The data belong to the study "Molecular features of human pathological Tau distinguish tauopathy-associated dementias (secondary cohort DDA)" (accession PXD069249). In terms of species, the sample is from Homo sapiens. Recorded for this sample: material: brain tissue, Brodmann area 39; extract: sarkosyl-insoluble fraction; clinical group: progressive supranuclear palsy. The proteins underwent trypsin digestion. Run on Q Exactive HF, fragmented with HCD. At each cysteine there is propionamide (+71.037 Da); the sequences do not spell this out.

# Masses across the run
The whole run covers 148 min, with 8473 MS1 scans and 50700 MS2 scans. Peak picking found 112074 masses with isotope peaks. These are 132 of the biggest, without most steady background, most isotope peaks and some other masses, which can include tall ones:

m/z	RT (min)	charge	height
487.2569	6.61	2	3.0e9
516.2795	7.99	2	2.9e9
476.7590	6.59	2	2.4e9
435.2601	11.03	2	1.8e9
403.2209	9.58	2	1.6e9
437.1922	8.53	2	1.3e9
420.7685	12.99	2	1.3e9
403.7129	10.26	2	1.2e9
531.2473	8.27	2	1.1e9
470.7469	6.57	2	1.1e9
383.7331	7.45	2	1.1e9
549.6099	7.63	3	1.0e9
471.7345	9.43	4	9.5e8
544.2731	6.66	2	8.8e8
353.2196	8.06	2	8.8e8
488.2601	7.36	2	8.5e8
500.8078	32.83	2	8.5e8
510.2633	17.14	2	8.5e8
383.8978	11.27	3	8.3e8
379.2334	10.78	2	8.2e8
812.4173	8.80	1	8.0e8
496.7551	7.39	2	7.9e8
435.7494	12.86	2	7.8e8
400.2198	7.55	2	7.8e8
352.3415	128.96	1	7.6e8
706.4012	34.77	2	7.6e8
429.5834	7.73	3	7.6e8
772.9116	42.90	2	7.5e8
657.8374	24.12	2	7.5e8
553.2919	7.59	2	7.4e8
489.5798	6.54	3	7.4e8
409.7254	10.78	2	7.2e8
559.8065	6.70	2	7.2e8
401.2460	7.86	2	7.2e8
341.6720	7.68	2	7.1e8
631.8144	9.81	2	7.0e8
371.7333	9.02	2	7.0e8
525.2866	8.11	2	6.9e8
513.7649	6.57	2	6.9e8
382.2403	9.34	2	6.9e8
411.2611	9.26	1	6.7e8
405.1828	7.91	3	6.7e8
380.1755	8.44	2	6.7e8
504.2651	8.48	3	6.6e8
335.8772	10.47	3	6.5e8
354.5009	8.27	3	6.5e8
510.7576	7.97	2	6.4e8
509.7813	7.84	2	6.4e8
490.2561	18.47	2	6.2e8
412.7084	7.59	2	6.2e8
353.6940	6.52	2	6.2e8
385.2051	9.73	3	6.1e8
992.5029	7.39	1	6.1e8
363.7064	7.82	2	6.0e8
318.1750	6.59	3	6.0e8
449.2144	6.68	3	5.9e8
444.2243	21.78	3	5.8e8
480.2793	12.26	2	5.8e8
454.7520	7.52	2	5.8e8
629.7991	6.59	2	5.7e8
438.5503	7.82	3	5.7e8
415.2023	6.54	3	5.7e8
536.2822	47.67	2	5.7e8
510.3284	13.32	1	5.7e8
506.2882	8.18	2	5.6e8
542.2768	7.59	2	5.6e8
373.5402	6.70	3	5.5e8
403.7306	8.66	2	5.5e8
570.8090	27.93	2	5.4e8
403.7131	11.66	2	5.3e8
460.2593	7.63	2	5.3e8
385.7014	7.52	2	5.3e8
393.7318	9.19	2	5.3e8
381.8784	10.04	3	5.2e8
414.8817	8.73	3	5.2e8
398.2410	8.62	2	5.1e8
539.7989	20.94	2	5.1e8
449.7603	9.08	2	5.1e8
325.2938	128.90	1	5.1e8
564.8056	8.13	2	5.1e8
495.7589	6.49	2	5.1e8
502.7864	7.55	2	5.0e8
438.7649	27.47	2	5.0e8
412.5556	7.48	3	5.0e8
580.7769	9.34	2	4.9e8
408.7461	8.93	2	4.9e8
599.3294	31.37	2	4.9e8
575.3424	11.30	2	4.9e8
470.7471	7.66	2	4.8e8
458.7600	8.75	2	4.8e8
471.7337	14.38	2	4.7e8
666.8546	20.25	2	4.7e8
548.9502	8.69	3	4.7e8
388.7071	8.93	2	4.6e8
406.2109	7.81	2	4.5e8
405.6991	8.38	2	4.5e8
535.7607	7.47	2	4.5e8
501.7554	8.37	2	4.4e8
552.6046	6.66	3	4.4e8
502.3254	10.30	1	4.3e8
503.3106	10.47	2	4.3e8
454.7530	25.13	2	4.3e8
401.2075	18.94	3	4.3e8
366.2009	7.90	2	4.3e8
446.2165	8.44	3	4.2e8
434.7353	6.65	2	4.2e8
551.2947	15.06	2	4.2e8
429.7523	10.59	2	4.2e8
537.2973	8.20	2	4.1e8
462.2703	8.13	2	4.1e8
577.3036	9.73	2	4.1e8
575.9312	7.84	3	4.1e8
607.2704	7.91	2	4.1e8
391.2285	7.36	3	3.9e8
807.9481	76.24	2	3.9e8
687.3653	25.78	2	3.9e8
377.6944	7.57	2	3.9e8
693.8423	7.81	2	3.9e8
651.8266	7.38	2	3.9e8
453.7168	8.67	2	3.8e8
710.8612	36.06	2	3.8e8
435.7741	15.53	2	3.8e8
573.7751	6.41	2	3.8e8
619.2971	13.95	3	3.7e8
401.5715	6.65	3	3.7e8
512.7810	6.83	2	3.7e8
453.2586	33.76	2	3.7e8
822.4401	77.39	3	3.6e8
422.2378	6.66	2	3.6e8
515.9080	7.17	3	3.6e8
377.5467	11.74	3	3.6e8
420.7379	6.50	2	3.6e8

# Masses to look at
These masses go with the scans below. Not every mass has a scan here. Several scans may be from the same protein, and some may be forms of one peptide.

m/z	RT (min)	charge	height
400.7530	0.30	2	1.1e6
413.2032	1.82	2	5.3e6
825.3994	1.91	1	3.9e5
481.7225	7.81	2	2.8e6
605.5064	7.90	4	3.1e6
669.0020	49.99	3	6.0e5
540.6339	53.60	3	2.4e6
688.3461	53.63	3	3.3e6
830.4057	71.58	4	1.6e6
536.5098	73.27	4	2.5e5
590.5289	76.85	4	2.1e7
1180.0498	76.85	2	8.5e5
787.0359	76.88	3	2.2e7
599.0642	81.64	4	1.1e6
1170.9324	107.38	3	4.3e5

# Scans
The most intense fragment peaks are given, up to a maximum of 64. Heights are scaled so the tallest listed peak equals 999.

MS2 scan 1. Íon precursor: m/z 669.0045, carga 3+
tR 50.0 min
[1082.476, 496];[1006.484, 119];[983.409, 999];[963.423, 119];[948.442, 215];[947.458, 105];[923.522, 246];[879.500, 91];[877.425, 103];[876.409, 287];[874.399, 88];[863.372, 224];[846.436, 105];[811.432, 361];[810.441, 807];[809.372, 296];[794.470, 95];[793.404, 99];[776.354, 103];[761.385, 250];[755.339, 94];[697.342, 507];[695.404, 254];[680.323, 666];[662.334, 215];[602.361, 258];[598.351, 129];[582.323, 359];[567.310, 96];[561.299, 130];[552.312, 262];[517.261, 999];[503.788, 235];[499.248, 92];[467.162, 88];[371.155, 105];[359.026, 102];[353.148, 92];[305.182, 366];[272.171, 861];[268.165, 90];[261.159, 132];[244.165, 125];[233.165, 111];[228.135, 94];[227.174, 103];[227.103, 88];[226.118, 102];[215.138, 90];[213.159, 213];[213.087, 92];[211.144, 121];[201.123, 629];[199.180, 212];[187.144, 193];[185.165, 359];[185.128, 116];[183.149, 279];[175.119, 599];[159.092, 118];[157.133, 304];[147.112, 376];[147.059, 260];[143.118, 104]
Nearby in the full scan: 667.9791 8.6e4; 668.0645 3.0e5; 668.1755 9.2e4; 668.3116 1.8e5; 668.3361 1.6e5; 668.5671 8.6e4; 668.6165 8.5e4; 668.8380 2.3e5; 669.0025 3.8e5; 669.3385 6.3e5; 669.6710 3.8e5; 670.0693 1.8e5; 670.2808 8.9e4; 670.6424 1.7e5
Potential peptides:
1. DIKPENLLVCEYPDGTK | very strong
Protein: Serine/threonine-protein kinase DCLK2 (DCLK2, Q8N568)
Annotated peaks:
147.112: y1
305.182: y3
517.261: y5
680.323: y6
809.372: y7
983.409: y8
1082.476: y9
697.342: b6
810.441: b7
923.522: b8
793.404: b13 2+
499.248: y5-H2O
201.123: a2
185.165: internal-LV-CO
199.180: internal-LL-CO
213.087: internal-PD
213.159: internal-LV
227.103: internal-PE
227.174: internal-LL
228.135: internal-NL
371.155: internal-PDGT
467.162: internal-CEY
567.310: internal-PENLL

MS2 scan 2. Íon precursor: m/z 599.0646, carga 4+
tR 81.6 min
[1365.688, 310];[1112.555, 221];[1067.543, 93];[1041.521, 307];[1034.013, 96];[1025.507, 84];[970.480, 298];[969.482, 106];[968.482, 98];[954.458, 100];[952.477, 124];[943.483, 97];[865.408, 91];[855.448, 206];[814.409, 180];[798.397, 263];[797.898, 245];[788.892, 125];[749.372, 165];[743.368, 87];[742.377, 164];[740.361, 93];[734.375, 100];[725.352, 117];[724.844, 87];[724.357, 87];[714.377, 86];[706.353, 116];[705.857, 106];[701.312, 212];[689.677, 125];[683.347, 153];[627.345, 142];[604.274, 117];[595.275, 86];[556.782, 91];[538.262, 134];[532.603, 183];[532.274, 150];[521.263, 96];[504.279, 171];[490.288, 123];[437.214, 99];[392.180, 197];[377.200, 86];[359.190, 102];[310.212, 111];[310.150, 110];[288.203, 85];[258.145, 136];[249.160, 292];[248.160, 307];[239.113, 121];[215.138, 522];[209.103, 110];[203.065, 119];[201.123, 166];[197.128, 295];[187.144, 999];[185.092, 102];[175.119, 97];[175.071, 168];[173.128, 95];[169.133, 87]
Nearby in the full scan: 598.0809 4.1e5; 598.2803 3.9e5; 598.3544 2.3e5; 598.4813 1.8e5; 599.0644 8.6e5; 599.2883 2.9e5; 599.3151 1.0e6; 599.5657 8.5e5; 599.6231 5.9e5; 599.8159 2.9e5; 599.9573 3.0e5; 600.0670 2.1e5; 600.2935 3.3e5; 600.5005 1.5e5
Potential peptides:
1. LTLYDIAHTPGVAADLS(fo)HIETK | strong
Protein: Malate dehydrogenase, mitochondrial (MDH2, P40926)
Annotated peaks:
248.160: y2
377.200: y3
490.288: y4
627.345: y5
742.377: y6
855.448: y7
970.480: y8
1041.521: y9
521.263: y9 2+
1112.555: y10
556.782: y10 2+
1365.688: y13
683.347: y13 2+
215.138: b2
952.477: b18 2+
359.190: y3-H2O
724.357: y6-H2O
725.352: y6-NH3
197.128: b2-H2O
310.212: b3-H2O
943.483: b18-H2O 2+
187.144: a2
209.103: internal-AH
239.113: internal-HT
310.150: internal-AHT
392.180: internal-LYD
437.214: internal-DIAH

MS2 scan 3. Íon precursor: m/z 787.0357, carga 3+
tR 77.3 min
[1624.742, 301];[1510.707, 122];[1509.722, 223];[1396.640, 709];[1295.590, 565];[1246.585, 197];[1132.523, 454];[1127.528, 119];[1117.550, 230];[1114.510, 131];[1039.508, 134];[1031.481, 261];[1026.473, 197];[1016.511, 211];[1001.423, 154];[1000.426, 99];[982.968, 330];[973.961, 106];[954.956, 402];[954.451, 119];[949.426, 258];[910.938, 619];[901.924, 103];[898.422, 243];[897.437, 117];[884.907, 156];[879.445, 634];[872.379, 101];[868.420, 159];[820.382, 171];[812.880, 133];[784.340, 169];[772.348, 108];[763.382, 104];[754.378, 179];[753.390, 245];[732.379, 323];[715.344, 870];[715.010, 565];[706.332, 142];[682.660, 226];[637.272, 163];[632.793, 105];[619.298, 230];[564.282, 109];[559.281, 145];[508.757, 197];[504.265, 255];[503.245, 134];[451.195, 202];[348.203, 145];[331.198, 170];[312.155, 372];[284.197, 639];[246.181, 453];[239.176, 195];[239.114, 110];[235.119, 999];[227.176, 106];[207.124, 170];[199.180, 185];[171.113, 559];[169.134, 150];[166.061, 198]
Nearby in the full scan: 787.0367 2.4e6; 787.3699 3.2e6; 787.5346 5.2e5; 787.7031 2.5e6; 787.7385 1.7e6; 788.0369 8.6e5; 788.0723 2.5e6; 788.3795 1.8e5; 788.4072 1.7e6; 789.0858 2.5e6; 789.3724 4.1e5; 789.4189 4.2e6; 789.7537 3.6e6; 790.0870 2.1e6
Potential peptides:
1. TDPHLCDFLETHFLDEEVK | very strong
Protein: Ferritin light chain (FTL, P02792)
Annotated peaks:
246.181: y2
504.265: y4
619.298: y5
732.379: y6
879.445: y7
1016.511: y8
508.757: y8 2+
1117.550: y9
559.281: y9 2+
1246.585: y10
898.422: y14 2+
954.956: y15 2+
682.660: y16 3+
715.010: y17 3+
451.195: b4
564.282: b5
1000.426: b8
715.344: y6-NH3
348.203: internal-PHL

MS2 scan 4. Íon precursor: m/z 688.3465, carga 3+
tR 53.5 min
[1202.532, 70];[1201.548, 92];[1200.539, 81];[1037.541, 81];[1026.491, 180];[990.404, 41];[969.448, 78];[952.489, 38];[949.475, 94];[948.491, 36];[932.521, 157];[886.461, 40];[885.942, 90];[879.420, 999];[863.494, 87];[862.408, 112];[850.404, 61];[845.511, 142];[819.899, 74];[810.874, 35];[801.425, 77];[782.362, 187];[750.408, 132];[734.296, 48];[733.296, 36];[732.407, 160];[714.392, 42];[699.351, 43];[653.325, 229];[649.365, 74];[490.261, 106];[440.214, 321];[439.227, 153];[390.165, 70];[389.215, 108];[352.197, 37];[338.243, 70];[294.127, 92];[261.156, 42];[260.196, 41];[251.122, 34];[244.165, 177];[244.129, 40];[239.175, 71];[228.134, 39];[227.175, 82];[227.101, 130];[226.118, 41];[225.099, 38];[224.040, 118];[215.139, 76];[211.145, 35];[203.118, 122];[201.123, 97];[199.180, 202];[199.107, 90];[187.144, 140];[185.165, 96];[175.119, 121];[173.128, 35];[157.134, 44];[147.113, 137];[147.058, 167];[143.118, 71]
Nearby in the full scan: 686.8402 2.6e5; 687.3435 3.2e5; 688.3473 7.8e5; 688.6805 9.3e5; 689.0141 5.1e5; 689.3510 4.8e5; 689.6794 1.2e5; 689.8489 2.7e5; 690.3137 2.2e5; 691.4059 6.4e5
Potential peptides:
1. ITHSPLTICFPEYTGANK | very strong
Protein: Guanine nucleotide-binding protein G(i) subunit alpha-2 (GNAI2, P04899)
Annotated peaks:
147.113: y1
261.156: y2
389.215: y4
490.261: y5
653.325: y6
782.362: y7
879.420: y8
440.214: y8 2+
1026.491: y9
1200.539: y10
215.139: b2
352.197: b3
439.227: b4
649.365: b6
750.408: b7
863.494: b8
1037.541: b9
244.129: y2-NH3
732.407: b7-H2O
187.144: a2
199.107: internal-PE-CO
211.145: internal-PL
225.099: internal-HS
227.101: internal-PE
390.165: internal-PEY
1201.548: y10 13C

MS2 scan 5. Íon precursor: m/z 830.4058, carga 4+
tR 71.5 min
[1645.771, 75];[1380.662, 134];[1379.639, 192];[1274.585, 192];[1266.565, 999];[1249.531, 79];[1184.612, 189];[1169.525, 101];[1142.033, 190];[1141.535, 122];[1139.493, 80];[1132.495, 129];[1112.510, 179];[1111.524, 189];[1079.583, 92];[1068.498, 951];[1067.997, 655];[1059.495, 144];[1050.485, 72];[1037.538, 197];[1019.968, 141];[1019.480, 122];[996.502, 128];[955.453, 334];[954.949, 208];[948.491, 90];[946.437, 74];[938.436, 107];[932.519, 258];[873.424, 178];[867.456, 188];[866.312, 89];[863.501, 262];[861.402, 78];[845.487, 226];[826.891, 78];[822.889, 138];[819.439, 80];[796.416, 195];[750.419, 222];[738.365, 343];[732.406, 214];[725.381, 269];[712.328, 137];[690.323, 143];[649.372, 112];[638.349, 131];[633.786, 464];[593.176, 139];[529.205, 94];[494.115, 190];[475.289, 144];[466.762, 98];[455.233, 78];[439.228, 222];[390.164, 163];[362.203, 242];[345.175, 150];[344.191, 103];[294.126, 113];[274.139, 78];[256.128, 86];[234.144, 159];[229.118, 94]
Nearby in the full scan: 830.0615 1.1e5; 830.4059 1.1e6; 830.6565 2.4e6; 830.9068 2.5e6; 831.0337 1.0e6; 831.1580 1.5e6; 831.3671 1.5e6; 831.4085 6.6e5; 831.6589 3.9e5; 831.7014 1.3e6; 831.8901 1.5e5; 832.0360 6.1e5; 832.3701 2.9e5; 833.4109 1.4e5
Relative to scan 4, this peptide measures about 1255.58 Da heavier. The peaks in common include that scan's b4, b6, b7, b8 and b9. Shifted by that mass, divided by the ion's charge: that scan's y8 2+ to 1067.997 (y19 2+ here).
Potential peptides:
1. ITHSPLTICFPEYTGANKYDEAASYIQSK | very strong
Protein: Guanine nucleotide-binding protein G(i) subunit alpha-2 (GNAI2, P04899)
Annotated peaks:
234.144: y2
362.203: y3
475.289: y4
638.349: y5
725.381: y6
796.416: y7
867.456: y8
996.502: y9
1111.524: y10
1274.585: y11
822.889: y15 2+
873.424: y16 2+
954.949: y17 2+
1019.480: y18 2+
1067.997: y19 2+
712.328: y19 3+
1141.535: y20 2+
439.228: b4
649.372: b6
750.419: b7
863.501: b8
1037.538: b9
1184.612: b10
344.191: y3-H2O
345.175: y3-NH3
946.437: y17-NH3 2+
1059.495: y19-NH3 2+
732.406: b7-H2O
845.487: b8-H2O
390.164: internal-PEY
955.453: y17 2+ 13C
1068.498: y19 2+ 13C
1142.033: y20 2+ 13C

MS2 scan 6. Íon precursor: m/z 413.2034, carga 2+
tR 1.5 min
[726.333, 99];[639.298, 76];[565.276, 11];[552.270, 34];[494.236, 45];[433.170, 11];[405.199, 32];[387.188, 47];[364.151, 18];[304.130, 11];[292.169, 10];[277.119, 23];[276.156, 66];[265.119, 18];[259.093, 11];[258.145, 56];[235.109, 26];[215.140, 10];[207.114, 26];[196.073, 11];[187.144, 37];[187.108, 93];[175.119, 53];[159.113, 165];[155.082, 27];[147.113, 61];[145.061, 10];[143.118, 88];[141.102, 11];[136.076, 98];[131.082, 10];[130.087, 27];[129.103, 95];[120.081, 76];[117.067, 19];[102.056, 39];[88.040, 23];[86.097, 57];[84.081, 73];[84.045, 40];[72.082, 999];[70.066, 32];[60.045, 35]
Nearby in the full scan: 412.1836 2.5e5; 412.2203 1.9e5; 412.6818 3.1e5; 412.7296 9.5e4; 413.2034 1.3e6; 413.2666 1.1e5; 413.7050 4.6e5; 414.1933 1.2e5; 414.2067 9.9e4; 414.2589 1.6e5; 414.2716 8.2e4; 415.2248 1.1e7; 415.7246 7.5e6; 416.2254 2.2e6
Potential peptides:
1. VSSFEEK | very strong
Protein: Malate dehydrogenase, mitochondrial (MDH2, P40926)
Annotated peaks:
147.113: y1
276.156: y2
405.199: y3
552.270: y4
639.298: y5
726.333: y6
187.108: b2
129.103: y1-H2O
130.087: y1-NH3
258.145: y2-H2O
387.188: y3-H2O
159.113: a2
207.114: internal-SF-CO
235.109: internal-SF
259.093: internal-EE
277.119: internal-FE
364.151: internal-SFE
60.045: immonium S
72.082: immonium V
84.045: immonium E-H2O
84.081: immonium K-NH3
102.056: immonium E
120.081: immonium F

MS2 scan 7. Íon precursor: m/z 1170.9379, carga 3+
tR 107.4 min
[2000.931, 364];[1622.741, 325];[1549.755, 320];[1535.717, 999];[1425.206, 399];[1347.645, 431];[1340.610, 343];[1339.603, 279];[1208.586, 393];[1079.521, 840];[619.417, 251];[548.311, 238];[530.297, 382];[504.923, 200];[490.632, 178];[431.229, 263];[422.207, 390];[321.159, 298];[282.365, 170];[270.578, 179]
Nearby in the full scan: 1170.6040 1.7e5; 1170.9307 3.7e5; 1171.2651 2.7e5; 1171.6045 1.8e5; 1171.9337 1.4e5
Potential peptides:
1. AYLTVLGVPEKPQISGFSSPVMEGDLMQLTCK selected as M+1 | strong
Protein: Cell adhesion molecule 2 (CADM2, Q8N3J6)
Annotated peaks:
321.159: y2
422.207: y3
1079.521: y9
1208.586: y10
1339.603: y11
1535.717: y13
1622.741: y14
2000.931: y18
1425.206: y26 2+
548.311: b5
431.229: b4-H2O
530.297: b5-H2O
1340.610: y11 13C

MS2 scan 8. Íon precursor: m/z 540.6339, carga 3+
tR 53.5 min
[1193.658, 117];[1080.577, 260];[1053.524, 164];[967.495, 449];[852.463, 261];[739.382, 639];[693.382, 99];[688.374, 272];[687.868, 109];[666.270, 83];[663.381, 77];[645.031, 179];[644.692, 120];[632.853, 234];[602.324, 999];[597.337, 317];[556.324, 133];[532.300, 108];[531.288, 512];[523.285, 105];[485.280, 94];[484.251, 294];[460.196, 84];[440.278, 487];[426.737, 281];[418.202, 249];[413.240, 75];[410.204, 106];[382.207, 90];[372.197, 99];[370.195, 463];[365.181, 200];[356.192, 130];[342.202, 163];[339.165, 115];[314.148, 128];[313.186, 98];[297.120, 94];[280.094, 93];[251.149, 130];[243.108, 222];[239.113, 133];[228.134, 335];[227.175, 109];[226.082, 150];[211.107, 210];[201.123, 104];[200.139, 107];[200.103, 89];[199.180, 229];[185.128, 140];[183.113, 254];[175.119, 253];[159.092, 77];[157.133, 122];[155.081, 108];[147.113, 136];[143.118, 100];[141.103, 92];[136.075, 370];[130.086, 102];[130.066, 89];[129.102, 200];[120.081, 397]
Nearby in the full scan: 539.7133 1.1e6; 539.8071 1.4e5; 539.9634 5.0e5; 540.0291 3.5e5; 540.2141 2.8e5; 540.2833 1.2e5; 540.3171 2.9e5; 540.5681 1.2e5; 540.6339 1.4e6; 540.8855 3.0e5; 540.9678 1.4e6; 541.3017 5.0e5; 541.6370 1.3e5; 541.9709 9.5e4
Potential peptides:
1. LNQALLDLHALGS(fo)AR | strong
Protein: Ferritin light chain (FTL, P02792)
Annotated peaks:
175.119: y1
418.202: y4
531.288: y5
602.324: y6
739.382: y7
370.195: y7 2+
852.463: y8
426.737: y8 2+
967.495: y9
484.251: y9 2+
1080.577: y10
1193.658: y11
597.337: y11 2+
632.853: y12 2+
228.134: b2
356.192: b3
687.868: b13 2+
688.374: y13-NH3 2+
211.107: b2-NH3
339.165: b3-NH3
410.204: b4-NH3
523.285: b5-NH3
200.139: a2
157.133: internal-AL-CO
185.128: internal-AL
199.180: internal-LL-CO
200.103: internal-QA
227.175: internal-LL
243.108: internal-NQ
251.149: internal-LH
313.186: internal-QAL
314.148: internal-NQA
342.202: internal-LLD
413.240: internal-ALLD

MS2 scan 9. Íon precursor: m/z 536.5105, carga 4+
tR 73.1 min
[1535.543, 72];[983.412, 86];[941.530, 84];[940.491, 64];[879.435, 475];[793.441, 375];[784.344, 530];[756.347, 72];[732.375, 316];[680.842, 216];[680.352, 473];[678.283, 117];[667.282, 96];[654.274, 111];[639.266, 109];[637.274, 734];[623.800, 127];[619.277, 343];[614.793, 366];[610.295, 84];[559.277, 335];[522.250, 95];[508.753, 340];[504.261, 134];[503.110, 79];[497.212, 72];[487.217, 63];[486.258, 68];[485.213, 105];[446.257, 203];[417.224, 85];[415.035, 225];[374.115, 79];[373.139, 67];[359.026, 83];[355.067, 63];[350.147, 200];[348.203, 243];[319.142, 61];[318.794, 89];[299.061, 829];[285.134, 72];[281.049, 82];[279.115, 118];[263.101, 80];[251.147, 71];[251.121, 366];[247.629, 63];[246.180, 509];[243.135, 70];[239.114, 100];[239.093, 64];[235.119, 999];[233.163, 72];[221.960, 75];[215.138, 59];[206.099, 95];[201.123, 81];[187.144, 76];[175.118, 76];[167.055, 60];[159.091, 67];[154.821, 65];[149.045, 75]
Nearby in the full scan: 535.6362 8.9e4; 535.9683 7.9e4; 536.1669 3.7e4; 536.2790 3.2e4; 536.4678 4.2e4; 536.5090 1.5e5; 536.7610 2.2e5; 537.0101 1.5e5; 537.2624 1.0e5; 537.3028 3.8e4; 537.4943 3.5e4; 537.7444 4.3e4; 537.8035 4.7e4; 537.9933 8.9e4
Compared with scan 3, the neutral mass is about 216.07 Da lighter. Shared peaks include that scan's y2, y4, y6, y7, y8 2+ and y9 2+. Shifted by that mass: scan 3's b4 to 235.119 (b2 here), b5 to 348.203 (b3 here), b8 to 784.344 (b6 here).
Potential peptides:
1. PHLCDFLETHFLDEEVK | very strong
Protein: Ferritin light chain (FTL, P02792)
Annotated peaks:
246.180: y2
504.261: y4
732.375: y6
879.435: y7
508.753: y8 2+
559.277: y9 2+
623.800: y10 2+
680.352: y11 2+
235.119: b2
348.203: b3
522.250: b4
637.274: b5
319.142: b5 2+
784.344: b6
486.258: y4-H2O
614.793: y10-H2O 2+
756.347: a6
215.138: internal-LE-CO
239.114: internal-TH
243.135: internal-LE
251.147: internal-HL
263.101: internal-DF
285.134: internal-HF

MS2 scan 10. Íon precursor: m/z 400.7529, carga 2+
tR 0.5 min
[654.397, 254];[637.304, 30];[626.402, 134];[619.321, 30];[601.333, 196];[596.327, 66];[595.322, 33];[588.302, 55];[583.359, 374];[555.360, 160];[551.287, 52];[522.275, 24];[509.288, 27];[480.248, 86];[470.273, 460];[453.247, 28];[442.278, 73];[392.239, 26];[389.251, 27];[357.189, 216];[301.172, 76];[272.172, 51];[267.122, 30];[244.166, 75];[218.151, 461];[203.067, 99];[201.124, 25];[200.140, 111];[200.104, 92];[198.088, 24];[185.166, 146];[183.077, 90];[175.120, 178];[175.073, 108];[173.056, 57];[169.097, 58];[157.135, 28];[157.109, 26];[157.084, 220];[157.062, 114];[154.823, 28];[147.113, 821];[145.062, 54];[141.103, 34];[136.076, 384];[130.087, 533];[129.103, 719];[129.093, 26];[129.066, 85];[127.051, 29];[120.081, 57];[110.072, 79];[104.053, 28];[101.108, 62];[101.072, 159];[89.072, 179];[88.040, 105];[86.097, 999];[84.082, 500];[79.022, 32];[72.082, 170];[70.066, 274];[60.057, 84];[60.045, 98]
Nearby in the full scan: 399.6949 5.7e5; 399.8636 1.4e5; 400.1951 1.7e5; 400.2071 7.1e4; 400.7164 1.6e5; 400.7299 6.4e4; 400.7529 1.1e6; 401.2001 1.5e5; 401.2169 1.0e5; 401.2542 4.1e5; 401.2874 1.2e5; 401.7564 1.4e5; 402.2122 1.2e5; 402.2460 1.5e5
Potential peptides:
1. RAEILAK | weak
Protein: Delta-1-pyrroline-5-carboxylate dehydrogenase, mitochondrial (ALDH4A1, P30038), if the peptide is right
Annotated peaks:
147.113: y1
218.151: y2
357.189: b3
470.273: b4
583.359: b5
654.397: b6
129.103: y1-H2O
130.087: y1-NH3
200.140: y2-H2O
201.124: y2-NH3
453.247: b4-NH3
442.278: a4
555.360: a5
626.402: a6
392.239: precursor-NH3 2+
84.082: immonium K-NH3
86.097: immonium L/I
101.108: immonium K

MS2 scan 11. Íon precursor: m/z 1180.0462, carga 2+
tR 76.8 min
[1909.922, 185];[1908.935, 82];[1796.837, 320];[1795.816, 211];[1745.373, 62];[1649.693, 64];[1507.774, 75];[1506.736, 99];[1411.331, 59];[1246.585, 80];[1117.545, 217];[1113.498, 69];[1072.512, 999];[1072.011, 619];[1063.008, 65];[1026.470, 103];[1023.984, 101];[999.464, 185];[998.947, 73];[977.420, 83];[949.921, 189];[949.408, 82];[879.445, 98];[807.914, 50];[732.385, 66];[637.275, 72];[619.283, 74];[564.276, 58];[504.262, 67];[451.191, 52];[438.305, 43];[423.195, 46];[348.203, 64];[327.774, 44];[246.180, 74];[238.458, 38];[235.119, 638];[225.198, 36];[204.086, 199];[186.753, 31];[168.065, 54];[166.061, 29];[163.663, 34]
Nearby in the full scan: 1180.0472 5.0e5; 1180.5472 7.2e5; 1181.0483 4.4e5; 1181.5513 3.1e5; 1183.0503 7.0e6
Same neutral mass as scan 3, in a different charge state. The peaks in common include that scan's b5, y2, y4, y5, y6, y7, y9 and y10.
Potential peptides:
1. TDPHLCDFLETHFLDEEVK | very strong
Protein: Ferritin light chain (FTL, P02792)
Annotated peaks:
246.180: y2
504.262: y4
619.283: y5
732.385: y6
879.445: y7
1117.545: y9
1246.585: y10
1506.736: y12
1795.816: y14
1072.011: y17 2+
451.191: b4
564.276: b5
1113.498: b9
999.464: y8-NH3
1063.008: y17-H2O 2+
423.195: a4
348.203: internal-PHL
637.275: internal-PHLCD
1072.512: y17 2+ 13C

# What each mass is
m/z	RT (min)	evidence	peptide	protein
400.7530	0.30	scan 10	RAEILAK (uncertain)	ALDH4A1, if the peptide is right
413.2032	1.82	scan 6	VSSFEEK	MDH2
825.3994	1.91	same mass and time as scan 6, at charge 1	VSSFEEK	MDH2
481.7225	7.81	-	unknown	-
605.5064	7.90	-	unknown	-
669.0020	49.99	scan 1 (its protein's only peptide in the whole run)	DIKPENLLVCEYPDGTK	DCLK2 (rests on one peptide)
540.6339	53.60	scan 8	LNQALLDLHALGS(fo)AR	FTL
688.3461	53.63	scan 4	ITHSPLTICFPEYTGANK	GNAI2
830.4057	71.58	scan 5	ITHSPLTICFPEYTGANKYDEAASYIQSK	GNAI2
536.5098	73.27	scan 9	PHLCDFLETHFLDEEVK	FTL
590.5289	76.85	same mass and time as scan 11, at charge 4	TDPHLCDFLETHFLDEEVK	FTL
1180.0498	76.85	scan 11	TDPHLCDFLETHFLDEEVK	FTL
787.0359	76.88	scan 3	TDPHLCDFLETHFLDEEVK	FTL
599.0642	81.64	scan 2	LTLYDIAHTPGVAADLS(fo)HIETK	MDH2
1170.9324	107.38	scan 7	AYLTVLGVPEKPQISGFSSPVMEGDLMQLTCK selected as M+1	CADM2

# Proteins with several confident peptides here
- Scans 2 and 6: 2 peptides of Malate dehydrogenase, mitochondrial (MDH2, P40926). These scans cover residues 53-74 and 308-314 of its 338 residues.
- Scans 3, 8, 9 and 11: 3 peptides of Ferritin light chain (FTL, P02792). These scans cover residues 107-140 of its 175 residues.
- Scans 4 and 5: 2 peptides of Guanine nucleotide-binding protein G(i) subunit alpha-2 (GNAI2, P04899). These scans cover residues 279-307 of its 355 residues.